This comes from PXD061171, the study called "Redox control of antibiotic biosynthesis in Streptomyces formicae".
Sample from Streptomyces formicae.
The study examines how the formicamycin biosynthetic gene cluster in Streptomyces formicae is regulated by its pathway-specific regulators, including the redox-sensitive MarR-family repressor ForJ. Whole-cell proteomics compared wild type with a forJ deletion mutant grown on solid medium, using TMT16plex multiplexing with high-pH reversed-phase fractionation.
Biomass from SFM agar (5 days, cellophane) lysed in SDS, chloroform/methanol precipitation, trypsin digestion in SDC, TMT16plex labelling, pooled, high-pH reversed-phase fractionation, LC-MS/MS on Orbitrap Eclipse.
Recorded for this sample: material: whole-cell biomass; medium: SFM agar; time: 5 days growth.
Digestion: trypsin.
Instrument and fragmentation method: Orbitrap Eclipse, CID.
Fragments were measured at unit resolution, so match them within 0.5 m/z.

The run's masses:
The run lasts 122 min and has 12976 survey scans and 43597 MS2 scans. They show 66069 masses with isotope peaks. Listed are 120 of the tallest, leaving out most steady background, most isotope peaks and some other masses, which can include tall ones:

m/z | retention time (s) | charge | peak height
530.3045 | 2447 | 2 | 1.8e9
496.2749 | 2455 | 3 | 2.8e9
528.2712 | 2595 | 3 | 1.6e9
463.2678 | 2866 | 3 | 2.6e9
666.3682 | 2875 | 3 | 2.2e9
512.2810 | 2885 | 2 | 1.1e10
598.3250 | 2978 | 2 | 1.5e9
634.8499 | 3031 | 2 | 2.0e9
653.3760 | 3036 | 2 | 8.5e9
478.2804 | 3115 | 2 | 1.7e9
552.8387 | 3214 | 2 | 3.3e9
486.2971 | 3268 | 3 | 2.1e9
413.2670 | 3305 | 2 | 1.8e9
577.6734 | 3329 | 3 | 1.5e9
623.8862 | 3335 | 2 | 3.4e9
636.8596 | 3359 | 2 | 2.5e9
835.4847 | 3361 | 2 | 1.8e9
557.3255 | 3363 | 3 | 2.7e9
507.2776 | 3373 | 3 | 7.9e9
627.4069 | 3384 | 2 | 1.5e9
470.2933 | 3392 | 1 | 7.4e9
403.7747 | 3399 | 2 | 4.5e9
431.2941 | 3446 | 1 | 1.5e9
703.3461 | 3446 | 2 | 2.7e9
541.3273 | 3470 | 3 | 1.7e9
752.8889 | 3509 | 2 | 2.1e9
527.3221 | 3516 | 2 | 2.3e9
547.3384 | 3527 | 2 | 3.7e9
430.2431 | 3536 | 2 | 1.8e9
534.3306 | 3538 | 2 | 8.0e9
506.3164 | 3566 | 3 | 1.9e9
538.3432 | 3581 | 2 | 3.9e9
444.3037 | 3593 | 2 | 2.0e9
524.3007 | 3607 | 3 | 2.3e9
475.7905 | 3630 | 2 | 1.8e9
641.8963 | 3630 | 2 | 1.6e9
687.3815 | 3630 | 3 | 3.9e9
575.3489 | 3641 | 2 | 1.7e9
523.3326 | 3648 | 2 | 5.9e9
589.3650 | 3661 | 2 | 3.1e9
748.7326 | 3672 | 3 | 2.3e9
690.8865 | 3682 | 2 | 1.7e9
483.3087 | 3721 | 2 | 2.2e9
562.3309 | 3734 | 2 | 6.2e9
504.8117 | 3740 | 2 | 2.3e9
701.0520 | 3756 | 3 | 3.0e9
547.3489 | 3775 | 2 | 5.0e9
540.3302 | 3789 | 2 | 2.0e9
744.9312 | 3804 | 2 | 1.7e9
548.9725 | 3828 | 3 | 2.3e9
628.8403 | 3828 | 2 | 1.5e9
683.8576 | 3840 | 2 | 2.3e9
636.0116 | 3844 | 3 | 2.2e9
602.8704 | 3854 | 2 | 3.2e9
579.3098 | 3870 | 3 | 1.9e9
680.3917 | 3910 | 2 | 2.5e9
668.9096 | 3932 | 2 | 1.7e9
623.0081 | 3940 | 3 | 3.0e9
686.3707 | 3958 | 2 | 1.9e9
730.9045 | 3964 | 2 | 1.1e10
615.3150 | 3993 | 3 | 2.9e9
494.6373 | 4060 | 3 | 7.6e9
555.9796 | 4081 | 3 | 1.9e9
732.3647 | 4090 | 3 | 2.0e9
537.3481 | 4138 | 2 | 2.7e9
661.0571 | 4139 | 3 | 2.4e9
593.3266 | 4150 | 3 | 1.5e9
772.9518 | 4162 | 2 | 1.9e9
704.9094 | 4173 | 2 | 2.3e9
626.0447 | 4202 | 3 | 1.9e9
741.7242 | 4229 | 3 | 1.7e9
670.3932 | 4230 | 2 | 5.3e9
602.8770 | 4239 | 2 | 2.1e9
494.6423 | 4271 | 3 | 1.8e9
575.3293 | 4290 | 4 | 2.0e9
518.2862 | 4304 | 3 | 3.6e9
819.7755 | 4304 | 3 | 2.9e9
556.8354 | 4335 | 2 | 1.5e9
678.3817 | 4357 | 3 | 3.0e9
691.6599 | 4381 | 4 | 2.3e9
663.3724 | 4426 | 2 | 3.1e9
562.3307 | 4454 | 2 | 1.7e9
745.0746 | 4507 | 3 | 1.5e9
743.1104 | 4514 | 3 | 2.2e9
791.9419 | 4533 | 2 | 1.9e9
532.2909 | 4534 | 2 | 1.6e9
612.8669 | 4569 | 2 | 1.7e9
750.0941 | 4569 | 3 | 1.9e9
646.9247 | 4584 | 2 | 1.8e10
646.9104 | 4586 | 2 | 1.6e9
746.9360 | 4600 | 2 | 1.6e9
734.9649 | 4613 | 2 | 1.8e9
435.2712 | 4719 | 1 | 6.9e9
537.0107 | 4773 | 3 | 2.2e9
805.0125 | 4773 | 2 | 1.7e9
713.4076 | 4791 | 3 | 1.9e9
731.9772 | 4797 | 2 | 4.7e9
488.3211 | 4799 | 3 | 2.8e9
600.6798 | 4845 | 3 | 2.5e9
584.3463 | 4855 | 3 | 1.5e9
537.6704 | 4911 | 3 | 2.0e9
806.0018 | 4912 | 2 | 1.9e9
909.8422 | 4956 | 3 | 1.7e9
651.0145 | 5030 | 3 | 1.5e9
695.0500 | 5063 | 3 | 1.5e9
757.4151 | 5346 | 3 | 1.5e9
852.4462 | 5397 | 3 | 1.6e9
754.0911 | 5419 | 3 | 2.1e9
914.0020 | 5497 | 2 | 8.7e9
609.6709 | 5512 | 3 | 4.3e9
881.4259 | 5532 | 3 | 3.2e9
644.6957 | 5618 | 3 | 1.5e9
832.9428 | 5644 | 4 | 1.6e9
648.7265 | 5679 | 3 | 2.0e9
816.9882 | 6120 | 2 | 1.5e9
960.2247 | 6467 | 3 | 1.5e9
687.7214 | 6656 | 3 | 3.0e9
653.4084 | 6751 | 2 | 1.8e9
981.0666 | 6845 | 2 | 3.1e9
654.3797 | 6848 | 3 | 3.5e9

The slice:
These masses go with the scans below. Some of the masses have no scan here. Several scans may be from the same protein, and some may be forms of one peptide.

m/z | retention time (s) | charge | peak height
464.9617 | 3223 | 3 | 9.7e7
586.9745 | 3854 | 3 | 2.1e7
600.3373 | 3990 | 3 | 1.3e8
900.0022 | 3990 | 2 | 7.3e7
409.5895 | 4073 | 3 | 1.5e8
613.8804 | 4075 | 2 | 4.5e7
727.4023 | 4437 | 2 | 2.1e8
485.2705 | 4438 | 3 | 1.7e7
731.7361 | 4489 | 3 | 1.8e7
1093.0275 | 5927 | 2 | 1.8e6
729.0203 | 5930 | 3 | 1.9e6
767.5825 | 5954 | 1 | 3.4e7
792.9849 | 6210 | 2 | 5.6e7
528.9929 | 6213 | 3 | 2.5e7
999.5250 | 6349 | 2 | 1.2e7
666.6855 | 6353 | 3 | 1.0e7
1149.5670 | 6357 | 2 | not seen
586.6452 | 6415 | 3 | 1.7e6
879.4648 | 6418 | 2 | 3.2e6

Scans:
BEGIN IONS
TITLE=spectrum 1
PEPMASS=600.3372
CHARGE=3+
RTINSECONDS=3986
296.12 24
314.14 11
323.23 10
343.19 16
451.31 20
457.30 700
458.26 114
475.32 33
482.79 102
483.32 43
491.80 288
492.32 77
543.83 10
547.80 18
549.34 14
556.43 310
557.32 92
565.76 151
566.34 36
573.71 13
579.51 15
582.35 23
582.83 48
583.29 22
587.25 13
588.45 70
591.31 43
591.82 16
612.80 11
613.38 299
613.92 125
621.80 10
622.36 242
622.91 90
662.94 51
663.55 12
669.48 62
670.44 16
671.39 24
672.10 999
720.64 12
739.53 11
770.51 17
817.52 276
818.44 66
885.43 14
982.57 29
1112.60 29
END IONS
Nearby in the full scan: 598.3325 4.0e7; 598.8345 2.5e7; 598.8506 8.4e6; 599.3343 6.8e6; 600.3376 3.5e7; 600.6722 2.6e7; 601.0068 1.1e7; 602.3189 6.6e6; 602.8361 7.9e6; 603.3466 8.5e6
Peak labels: 457.30 y4, 556.43 y5, 669.48 y6, 770.51 y7, 982.57 y9, 491.80 y9 2+, 475.32 b2, 588.45 b3, 817.52 b6, 565.76 b9 2+, 622.36 b10 2+, 672.10 b11 2+, 482.79 y9-H2O 2+, 1112.60 b9-H2O, 613.38 b10-H2O 2+, 458.26 y4 M+1, 557.32 y5 M+1, 670.44 y6 M+1, 818.44 b6 M+1
Possible identities:
* (+304.21)-AVIGGDPDTIVPGQR (99%)
From: Peptidoglycan-binding protein (KY5_1652c, A0A291Q4H4)

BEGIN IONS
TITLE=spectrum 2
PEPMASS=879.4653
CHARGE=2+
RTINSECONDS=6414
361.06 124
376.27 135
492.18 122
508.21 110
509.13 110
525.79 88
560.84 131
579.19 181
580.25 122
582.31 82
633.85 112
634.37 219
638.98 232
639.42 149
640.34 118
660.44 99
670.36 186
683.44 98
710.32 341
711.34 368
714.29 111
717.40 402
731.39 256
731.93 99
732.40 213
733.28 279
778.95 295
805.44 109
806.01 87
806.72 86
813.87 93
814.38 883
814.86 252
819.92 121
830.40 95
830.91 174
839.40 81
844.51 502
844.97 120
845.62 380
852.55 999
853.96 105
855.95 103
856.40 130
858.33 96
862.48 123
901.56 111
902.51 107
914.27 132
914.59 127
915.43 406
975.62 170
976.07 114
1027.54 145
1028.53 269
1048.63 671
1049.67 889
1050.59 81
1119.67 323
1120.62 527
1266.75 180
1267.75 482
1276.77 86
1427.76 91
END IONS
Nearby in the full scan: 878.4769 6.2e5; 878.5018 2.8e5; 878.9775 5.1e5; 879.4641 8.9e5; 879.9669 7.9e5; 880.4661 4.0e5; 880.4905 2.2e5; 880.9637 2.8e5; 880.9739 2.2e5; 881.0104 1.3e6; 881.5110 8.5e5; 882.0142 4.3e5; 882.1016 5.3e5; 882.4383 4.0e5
Peak labels: 492.18 y4, 639.42 y5, 710.32 y6, 914.27 y8, 1027.54 y9, 376.27 b1, 731.39 b4, 844.51 b5, 901.56 b6, 1048.63 b7, 1119.67 b8, 1266.75 b9, 839.40 y7-H2O
Possible identities:
* (+304.21)-ANQILGFAFC(+57.02)EAL (99%)
From: ATP synthase subunit c (atpE, A0A291QG89)

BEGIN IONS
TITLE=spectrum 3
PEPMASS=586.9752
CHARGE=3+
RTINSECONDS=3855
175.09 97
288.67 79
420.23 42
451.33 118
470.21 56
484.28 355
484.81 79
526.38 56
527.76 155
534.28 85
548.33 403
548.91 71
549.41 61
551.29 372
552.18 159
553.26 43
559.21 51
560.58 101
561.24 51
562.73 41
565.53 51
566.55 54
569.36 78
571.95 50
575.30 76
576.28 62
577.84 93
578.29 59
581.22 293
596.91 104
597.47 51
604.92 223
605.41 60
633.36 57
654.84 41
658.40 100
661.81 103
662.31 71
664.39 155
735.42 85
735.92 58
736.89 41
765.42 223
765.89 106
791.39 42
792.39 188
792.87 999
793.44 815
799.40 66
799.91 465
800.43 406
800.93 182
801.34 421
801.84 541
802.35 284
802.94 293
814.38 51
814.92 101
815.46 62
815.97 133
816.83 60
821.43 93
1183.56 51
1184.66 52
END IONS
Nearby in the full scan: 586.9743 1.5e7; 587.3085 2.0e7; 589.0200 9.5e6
Peak labels: 175.09 y1, 551.29 y5, 664.39 y6, 792.39 y7, 1183.56 y10, 288.67 b2 2+, 484.28 b5 2+, 604.92 b7 2+, 633.36 b8 2+, 661.81 b9 2+, 735.42 b10 2+, 792.87 b11 2+, 658.40 b3-NH3, 821.43 b4-NH3, 548.33 a2 or b6 2+, 581.22 precursor-H2O 3+, 552.18 y5 M+1
Possible identities:
* (+304.21)-RDVYEQLGGFDR (99%)
From: Glycosyl transferase, family 2 (KY5_3198c, A0A291Q9L9)

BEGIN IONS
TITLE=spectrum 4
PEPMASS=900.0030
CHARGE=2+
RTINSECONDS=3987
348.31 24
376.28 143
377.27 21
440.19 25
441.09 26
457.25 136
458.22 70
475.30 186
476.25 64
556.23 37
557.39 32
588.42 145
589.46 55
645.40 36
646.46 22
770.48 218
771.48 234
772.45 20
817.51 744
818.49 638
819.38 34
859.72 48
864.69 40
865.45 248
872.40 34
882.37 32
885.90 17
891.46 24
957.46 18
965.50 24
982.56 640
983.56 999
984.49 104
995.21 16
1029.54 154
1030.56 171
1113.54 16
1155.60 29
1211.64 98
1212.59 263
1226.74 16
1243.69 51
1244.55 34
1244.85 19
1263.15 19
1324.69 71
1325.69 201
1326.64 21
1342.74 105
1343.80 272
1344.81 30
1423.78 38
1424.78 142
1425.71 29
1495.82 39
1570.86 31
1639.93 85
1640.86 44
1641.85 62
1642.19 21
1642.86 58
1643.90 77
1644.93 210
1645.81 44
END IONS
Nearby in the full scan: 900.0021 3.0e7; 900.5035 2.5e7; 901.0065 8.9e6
Same neutral mass as scan 1, at another charge and at about the same time. The peaks in common include scan 1's b2, b3, b6, y4, y5, y7 and y9.
Peak labels: 457.25 y4, 556.23 y5, 770.48 y7, 982.56 y9, 1211.64 y12, 1423.78 y14, 376.28 b1, 475.30 b2, 588.42 b3, 645.40 b4, 817.51 b6, 1029.54 b8, 1243.69 b10, 1342.74 b11, 440.19 y4-NH3, 965.50 y9-NH3, 348.31 a1, 377.27 b1 M+1, 476.25 b2 M+1, 589.46 b3 M+1, 1244.55 b10 M+1
Possible identities:
* (+304.21)-AVIGGDPDTIVPGQR (99%)
From: Peptidoglycan-binding protein (KY5_1652c, A0A291Q4H4)

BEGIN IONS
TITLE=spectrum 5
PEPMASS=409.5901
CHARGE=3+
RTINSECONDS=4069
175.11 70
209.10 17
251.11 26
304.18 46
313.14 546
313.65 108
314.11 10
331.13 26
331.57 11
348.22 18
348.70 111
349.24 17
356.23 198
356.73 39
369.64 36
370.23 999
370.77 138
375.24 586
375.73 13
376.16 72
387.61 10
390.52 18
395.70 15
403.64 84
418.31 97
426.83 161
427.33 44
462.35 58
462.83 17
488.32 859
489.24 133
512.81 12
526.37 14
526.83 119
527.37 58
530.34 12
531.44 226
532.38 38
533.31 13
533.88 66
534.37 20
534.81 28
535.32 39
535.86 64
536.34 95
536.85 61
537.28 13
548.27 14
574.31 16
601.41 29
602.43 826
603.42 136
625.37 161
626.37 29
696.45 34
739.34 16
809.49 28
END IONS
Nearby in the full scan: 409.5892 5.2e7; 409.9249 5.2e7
Peak labels: 175.11 y1, 304.18 y2, 375.24 y3, 488.32 y4, 625.37 y5, 313.14 y5 2+, 696.45 y6, 348.70 y6 2+, 809.49 y7, 418.31 b1, 531.44 b2, 602.43 b3, 370.23 b4 2+, 426.83 b5 2+, 462.35 b6 2+, 526.83 b7 2+, 403.64 precursor-H2O 3+, 489.24 y4 M+1, 532.38 b2 M+1, 603.42 b3 M+1, 626.37 y5 M+1
Possible identities:
* (+304.21)-LLAHLAER (99%)
From: Adenosine deaminase (KY5_5817, A0A291QHB6)

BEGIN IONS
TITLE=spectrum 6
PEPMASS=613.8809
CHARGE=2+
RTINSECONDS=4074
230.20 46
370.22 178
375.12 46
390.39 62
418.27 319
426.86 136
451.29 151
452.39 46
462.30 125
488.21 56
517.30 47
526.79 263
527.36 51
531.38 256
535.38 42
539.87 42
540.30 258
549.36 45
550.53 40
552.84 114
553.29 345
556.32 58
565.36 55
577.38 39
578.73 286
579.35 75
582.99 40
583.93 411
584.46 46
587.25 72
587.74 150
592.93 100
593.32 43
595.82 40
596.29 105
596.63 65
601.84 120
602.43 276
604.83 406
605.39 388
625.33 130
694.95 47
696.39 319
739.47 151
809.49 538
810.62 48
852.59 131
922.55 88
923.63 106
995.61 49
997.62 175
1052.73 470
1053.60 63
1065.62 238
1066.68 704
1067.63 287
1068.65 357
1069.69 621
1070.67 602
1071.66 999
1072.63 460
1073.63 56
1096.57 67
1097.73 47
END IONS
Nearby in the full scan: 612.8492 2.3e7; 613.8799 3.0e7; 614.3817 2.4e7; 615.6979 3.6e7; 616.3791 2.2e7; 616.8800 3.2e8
Same neutral mass as scan 5, at another charge and at about the same time. Recurring here: scan 5's b5 2+, b6 2+, b7 2+, y3, y4, y5, y6 and y7.
Peak labels: 375.12 y3, 488.21 y4, 625.33 y5, 696.39 y6, 809.49 y7, 418.27 b1, 531.38 b2, 602.43 b3, 739.47 b4, 370.22 b4 2+, 852.59 b5, 426.86 b5 2+, 923.63 b6, 462.30 b6 2+, 1052.73 b7, 526.79 b7 2+, 584.46 b3-H2O, 390.39 a1, 604.83 precursor-H2O 2+, 810.62 y7 M+1, 1053.60 b7 M+1
Possible identities:
* (+304.21)-LLAHLAER (99%)
From: Adenosine deaminase (KY5_5817, A0A291QHB6)

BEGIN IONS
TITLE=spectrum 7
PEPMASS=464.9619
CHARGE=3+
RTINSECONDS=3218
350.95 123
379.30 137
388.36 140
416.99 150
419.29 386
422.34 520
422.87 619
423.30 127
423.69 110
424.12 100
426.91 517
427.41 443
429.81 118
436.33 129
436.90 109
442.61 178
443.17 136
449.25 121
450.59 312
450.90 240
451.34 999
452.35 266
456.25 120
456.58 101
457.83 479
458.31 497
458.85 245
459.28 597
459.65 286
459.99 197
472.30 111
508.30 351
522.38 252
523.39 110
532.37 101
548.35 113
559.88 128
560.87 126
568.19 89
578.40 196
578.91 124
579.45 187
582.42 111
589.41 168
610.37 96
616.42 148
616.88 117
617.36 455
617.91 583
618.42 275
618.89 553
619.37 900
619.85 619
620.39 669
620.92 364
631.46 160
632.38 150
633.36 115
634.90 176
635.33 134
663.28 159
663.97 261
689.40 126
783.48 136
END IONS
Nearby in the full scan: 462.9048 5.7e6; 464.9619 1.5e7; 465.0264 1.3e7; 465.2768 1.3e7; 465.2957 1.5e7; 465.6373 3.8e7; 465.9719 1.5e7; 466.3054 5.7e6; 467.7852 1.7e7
Peak labels: 451.34 y1, 548.35 y2, 689.40 b4, 459.28 precursor-H2O 3+, 452.35 y1 M+1
Possible identities:
* (+304.21)-DVAVVGPK(+304.21) (25%)
* (+304.21)-QVPELAK(+304.21) (5%)
From: Glycosyl transferase, family 2 (KY5_3198c, A0A291Q9L9), if the peptide is right

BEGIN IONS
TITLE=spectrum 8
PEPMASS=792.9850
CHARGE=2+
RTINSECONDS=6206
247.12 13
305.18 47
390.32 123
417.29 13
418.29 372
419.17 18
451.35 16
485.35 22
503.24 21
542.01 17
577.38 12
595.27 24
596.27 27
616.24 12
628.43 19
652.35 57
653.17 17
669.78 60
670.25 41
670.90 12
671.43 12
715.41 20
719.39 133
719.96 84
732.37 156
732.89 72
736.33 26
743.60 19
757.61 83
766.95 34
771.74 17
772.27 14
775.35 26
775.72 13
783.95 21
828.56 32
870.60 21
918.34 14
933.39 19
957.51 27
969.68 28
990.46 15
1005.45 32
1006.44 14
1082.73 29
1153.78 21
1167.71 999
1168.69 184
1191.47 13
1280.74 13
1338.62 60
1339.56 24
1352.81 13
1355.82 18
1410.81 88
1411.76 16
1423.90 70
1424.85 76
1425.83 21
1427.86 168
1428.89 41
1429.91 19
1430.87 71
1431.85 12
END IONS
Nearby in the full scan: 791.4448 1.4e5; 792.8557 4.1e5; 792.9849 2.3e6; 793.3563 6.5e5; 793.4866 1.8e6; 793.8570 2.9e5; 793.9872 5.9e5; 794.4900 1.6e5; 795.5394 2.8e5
Peak labels: 503.24 y5, 828.56 y8, 957.51 y9, 1167.71 y11, 418.29 b1, 757.61 b4, 870.60 b5, 969.68 b6, 1082.73 b7, 1153.78 b8, 1410.81 b11, 485.35 y5-H2O, 390.32 a1, 783.95 precursor-H2O 2+, 419.17 b1 M+1, 1168.69 y11 M+1, 1411.76 b11 M+1
Possible identities:
* (+304.21)-IPLEIVIAAADR (99%)
From: 3,7-dideoxy-D-threo-hepto-2, 6-diulosonate synthase (KY5_6733, A0A291QJ63)

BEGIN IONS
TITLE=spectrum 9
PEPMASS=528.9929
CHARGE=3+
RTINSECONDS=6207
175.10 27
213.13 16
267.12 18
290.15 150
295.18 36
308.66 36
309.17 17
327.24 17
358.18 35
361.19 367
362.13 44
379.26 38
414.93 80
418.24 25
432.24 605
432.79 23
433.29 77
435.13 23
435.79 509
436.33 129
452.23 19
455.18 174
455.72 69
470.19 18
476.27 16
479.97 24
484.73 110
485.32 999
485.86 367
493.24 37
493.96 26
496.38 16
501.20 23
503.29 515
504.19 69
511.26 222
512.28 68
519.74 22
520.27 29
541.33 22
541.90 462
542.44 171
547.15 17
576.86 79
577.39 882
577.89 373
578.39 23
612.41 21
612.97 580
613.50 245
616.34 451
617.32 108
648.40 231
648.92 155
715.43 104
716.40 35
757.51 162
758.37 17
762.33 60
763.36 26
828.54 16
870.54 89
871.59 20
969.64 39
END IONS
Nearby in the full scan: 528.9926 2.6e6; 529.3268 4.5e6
The same neutral mass as scan 8, at another charge and at about the same time. The peaks in common include scan 8's b1, b4, b5, b6, y5 and y8.
Peak labels: 175.10 y1, 290.15 y2, 361.19 y3, 432.24 y4, 503.29 y5, 616.34 y6, 308.66 y6 2+, 715.43 y7, 358.18 y7 2+, 828.54 y8, 414.93 y8 2+, 418.24 b1, 757.51 b4, 870.54 b5, 435.79 b5 2+, 969.64 b6, 485.32 b6 2+, 541.90 b7 2+, 577.39 b8 2+, 612.97 b9 2+, 648.40 b10 2+, 362.13 y3 M+1, 504.19 y5 M+1, 617.32 y6 M+1, 716.40 y7 M+1, 758.37 b4 M+1, 871.59 b5 M+1
Possible identities:
* (+304.21)-IPLEIVIAAADR (99%)
From: 3,7-dideoxy-D-threo-hepto-2, 6-diulosonate synthase (KY5_6733, A0A291QJ63)

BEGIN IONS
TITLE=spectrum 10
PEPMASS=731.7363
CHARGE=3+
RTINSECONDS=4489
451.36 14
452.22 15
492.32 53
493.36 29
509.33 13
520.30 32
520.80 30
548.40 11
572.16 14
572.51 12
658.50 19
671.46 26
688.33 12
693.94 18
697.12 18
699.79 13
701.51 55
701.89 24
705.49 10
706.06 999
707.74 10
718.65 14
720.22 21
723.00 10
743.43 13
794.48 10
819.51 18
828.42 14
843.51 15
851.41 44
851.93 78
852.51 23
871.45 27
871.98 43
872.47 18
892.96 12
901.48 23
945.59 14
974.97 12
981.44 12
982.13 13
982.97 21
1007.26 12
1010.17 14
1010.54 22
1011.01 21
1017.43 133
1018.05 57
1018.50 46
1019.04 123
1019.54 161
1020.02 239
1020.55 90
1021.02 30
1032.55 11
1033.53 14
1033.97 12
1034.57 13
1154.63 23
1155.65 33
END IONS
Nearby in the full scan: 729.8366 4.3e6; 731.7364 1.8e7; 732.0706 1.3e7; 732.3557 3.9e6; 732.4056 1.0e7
Peak labels: 871.45 y14 2+, 851.41 b11 2+
Possible identities:
* (+304.21)-FGPGGVYGDK(+304.21)DVFAR (90%)
From: Uncharacterized protein (KY5_1530c, A0A291Q4U0)

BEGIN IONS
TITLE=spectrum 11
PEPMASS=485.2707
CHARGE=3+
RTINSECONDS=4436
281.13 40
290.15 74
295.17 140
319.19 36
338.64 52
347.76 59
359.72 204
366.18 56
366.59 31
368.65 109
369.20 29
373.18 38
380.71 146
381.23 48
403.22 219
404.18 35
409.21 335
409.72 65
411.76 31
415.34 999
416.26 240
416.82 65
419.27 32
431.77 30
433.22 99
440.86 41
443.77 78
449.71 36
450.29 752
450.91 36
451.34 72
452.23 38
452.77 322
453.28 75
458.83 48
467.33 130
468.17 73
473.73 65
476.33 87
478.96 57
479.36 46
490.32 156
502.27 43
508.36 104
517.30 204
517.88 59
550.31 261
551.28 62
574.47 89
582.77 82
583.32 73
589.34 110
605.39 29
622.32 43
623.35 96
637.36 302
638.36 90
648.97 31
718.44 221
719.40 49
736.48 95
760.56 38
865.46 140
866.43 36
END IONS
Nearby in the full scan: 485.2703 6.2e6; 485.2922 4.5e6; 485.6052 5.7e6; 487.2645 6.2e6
Peak labels: 290.15 y2, 403.22 y3, 550.31 y4, 637.36 y5, 319.19 y5 2+, 736.48 y6, 368.65 y6 2+, 865.46 y7, 433.22 y7 2+, 419.27 b1, 490.32 b2, 589.34 b3, 295.17 b3 2+, 718.44 b4, 409.21 b5 2+, 452.77 b6 2+, 582.77 b8 2+, 517.30 b7-H2O 2+, 359.72 y6-H2O 2+ or b4 2+, 404.18 y3 M+1, 551.28 y4 M+1, 638.36 y5 M+1, 866.43 y7 M+1
Possible identities:
* (+304.21)-NAVEVSFLDR (99%)
From: Adenosine deaminase (KY5_5817, A0A291QHB6)

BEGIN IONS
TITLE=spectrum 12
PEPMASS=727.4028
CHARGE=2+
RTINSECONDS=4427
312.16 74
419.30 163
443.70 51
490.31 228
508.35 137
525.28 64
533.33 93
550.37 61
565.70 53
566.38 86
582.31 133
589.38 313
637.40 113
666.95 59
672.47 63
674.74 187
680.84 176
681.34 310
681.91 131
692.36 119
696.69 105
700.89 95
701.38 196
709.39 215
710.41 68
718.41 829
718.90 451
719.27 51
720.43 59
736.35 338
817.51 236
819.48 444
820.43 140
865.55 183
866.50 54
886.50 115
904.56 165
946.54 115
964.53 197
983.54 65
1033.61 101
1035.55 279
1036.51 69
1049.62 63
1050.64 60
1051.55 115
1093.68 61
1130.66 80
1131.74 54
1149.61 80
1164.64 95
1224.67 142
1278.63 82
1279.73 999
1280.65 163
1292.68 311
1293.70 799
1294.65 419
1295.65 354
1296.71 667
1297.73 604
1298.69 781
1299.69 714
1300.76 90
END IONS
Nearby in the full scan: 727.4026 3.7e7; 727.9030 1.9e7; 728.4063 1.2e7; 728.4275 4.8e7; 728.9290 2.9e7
The same neutral mass as scan 11, in a different charge state and at about the same time. The peaks in common include that scan's b1, b2, b3, y4, y5, y6 and y7.
Peak labels: 550.37 y4, 637.40 y5, 736.35 y6, 865.55 y7, 964.53 y8, 1035.55 y9, 419.30 b1, 490.31 b2, 589.38 b3, 817.51 b5, 904.56 b6, 1051.55 b7, 1164.64 b8, 1279.73 b9, 533.33 y4-NH3, 946.54 y8-H2O, 701.38 b4-NH3, 886.50 b6-H2O, 1033.61 b7-H2O, 866.50 y7 M+1, 1036.51 y9 M+1, 1280.65 b9 M+1
Possible identities:
* (+304.21)-NAVEVSFLDR (99%)
From: Adenosine deaminase (KY5_5817, A0A291QHB6)

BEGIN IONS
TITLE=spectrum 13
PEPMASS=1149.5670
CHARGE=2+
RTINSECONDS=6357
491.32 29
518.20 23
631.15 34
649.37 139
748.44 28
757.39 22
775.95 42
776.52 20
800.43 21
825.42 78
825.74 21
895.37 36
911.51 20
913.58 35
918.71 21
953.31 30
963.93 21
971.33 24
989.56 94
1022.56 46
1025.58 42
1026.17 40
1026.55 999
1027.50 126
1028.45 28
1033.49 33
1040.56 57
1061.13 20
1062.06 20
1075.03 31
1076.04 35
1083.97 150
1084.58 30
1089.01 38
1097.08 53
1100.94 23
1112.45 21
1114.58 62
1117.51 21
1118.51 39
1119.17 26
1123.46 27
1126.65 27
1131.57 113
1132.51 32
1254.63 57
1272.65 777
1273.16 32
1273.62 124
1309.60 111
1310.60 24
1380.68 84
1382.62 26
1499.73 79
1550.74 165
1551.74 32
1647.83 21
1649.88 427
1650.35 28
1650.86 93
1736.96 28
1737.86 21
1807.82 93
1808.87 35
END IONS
Peak labels: 649.37 y6, 748.44 y7, 989.56 y10, 1118.51 y11, 1272.65 y13, 1647.83 y16, 1807.82 y17, 1026.55 b5, 1123.46 b6, 1309.60 b8, 1380.68 b9, 1550.74 b11, 1649.88 b12, 1736.96 b13, 1254.63 y13-H2O, 895.37 b4-H2O, 1027.50 b5 M+1, 1310.60 b8 M+1, 1551.74 b11 M+1, 1737.86 b13 M+1, 1808.87 y17 M+1
Possible identities:
* (+304.21)-WC(+57.02)FDIPGEAGLVSAEETL (99%)
From: Adenosine deaminase (KY5_5817, A0A291QHB6)

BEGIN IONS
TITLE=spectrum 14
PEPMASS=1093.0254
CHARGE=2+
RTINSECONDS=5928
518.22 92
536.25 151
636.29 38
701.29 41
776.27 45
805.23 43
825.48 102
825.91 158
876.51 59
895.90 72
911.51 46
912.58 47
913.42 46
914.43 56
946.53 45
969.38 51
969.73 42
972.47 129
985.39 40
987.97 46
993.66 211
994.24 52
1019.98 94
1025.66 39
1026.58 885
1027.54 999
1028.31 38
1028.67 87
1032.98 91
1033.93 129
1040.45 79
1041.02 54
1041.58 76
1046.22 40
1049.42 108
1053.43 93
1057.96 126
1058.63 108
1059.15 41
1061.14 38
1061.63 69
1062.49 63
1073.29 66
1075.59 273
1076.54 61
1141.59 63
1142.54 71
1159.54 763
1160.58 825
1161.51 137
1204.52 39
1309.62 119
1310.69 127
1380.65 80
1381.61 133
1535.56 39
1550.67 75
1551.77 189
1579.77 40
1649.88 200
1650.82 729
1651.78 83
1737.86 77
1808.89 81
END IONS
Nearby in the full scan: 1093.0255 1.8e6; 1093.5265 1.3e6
Against scan 13, the neutral mass is about 113.08 Da lighter. Recurring here: that scan's b5, b8, b9, b11 and b12. Shifted by that mass: scan 13's y6 to 536.25 (y5 here), y10 to 876.51 (y9 here), y13 to 1159.54 (y12 here).
Peak labels: 536.25 y5, 876.51 y9, 1159.54 y12, 913.42 b4, 1026.58 b5, 1309.62 b8, 1380.65 b9, 1550.67 b11, 1649.88 b12, 518.22 y5-H2O, 1141.59 y12-H2O
Possible identities:
* (+304.21)-WC(+57.02)FDIPGEAGLVSAEET (90%)
From: Adenosine deaminase (KY5_5817, A0A291QHB6)

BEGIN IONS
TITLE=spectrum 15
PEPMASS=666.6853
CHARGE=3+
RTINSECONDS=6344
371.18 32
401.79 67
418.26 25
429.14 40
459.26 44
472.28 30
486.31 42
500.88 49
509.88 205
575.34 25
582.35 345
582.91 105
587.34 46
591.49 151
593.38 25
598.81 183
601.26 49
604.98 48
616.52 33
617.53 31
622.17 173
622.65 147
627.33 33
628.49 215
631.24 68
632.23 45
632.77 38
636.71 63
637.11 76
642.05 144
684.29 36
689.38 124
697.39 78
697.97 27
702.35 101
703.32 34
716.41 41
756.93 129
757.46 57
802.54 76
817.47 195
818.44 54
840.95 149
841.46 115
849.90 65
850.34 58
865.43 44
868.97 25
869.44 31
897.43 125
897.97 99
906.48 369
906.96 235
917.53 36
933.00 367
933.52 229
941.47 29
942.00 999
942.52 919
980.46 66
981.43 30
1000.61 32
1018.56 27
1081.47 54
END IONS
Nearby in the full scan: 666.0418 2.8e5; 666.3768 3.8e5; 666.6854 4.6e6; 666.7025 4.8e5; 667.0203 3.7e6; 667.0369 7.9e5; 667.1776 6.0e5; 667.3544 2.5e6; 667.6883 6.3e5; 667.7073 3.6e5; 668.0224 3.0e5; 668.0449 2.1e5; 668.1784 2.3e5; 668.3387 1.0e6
Peak labels: 486.31 y4, 587.34 y5, 716.41 y6, 817.47 y7, 980.46 y8, 1081.47 y9, 418.26 b1, 689.38 b4, 802.54 b5, 917.53 b6, 1018.56 b7, 509.88 b7 2+, 591.49 b8 2+, 642.05 b9 2+, 756.93 b11 2+, 906.48 b13 2+, 942.00 b14 2+, 582.35 b8-H2O 2+, 840.95 b12-H2O 2+, 897.43 b13-H2O 2+, 933.00 b14-H2O 2+, 818.44 y7 M+1, 981.43 y8 M+1
Possible identities:
* (+304.21)-IAAEIDTYTETWLAP (90%)
From: Adenosine deaminase (KY5_5817, A0A291QHB6)

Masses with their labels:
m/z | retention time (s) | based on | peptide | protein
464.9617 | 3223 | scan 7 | (+304.21)-DVAVVGPK(+304.21) (only a guess) | Glycosyl transferase, family 2 (A0A291Q9L9), if the peptide is right
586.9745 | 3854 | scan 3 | (+304.21)-RDVYEQLGGFDR | Glycosyl transferase, family 2 (A0A291Q9L9)
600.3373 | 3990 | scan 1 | (+304.21)-AVIGGDPDTIVPGQR | Peptidoglycan-binding protein (A0A291Q4H4)
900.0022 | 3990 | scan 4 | (+304.21)-AVIGGDPDTIVPGQR | Peptidoglycan-binding protein (A0A291Q4H4)
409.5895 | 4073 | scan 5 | (+304.21)-LLAHLAER | Adenosine deaminase (A0A291QHB6)
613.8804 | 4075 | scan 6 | (+304.21)-LLAHLAER | Adenosine deaminase (A0A291QHB6)
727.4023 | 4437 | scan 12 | (+304.21)-NAVEVSFLDR | Adenosine deaminase (A0A291QHB6)
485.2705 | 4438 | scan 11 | (+304.21)-NAVEVSFLDR | Adenosine deaminase (A0A291QHB6)
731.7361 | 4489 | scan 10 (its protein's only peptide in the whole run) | (+304.21)-FGPGGVYGDK(+304.21)DVFAR | Uncharacterized protein (A0A291Q4U0) (rests on one peptide)
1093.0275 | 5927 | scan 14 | (+304.21)-WC(+57.02)FDIPGEAGLVSAEET | Adenosine deaminase (A0A291QHB6)
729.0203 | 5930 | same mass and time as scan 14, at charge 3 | (+304.21)-WC(+57.02)FDIPGEAGLVSAEET | Adenosine deaminase (A0A291QHB6)
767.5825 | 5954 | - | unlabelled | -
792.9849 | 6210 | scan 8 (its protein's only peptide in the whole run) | (+304.21)-IPLEIVIAAADR | 3,7-dideoxy-D-threo-hepto-2, 6-diulosonate synthase (A0A291QJ63) (rests on one peptide)
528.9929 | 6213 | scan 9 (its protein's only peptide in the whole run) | (+304.21)-IPLEIVIAAADR | 3,7-dideoxy-D-threo-hepto-2, 6-diulosonate synthase (A0A291QJ63) (rests on one peptide)
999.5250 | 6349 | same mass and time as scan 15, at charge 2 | (+304.21)-IAAEIDTYTETWLAP | Adenosine deaminase (A0A291QHB6)
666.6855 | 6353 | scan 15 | (+304.21)-IAAEIDTYTETWLAP | Adenosine deaminase (A0A291QHB6)
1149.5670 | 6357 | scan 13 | (+304.21)-WC(+57.02)FDIPGEAGLVSAEETL | Adenosine deaminase (A0A291QHB6)
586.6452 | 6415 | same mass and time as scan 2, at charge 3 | (+304.21)-ANQILGFAFC(+57.02)EAL | atpE
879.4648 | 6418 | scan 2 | (+304.21)-ANQILGFAFC(+57.02)EAL | atpE

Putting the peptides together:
- Scans 5, 6, 11, 12, 13, 14 and 15: 5 peptides of Adenosine deaminase (KY5_5817, A0A291QHB6). These scans cover residues 147-164, 245-252, 325-334 and 340-354 of its 354 residues.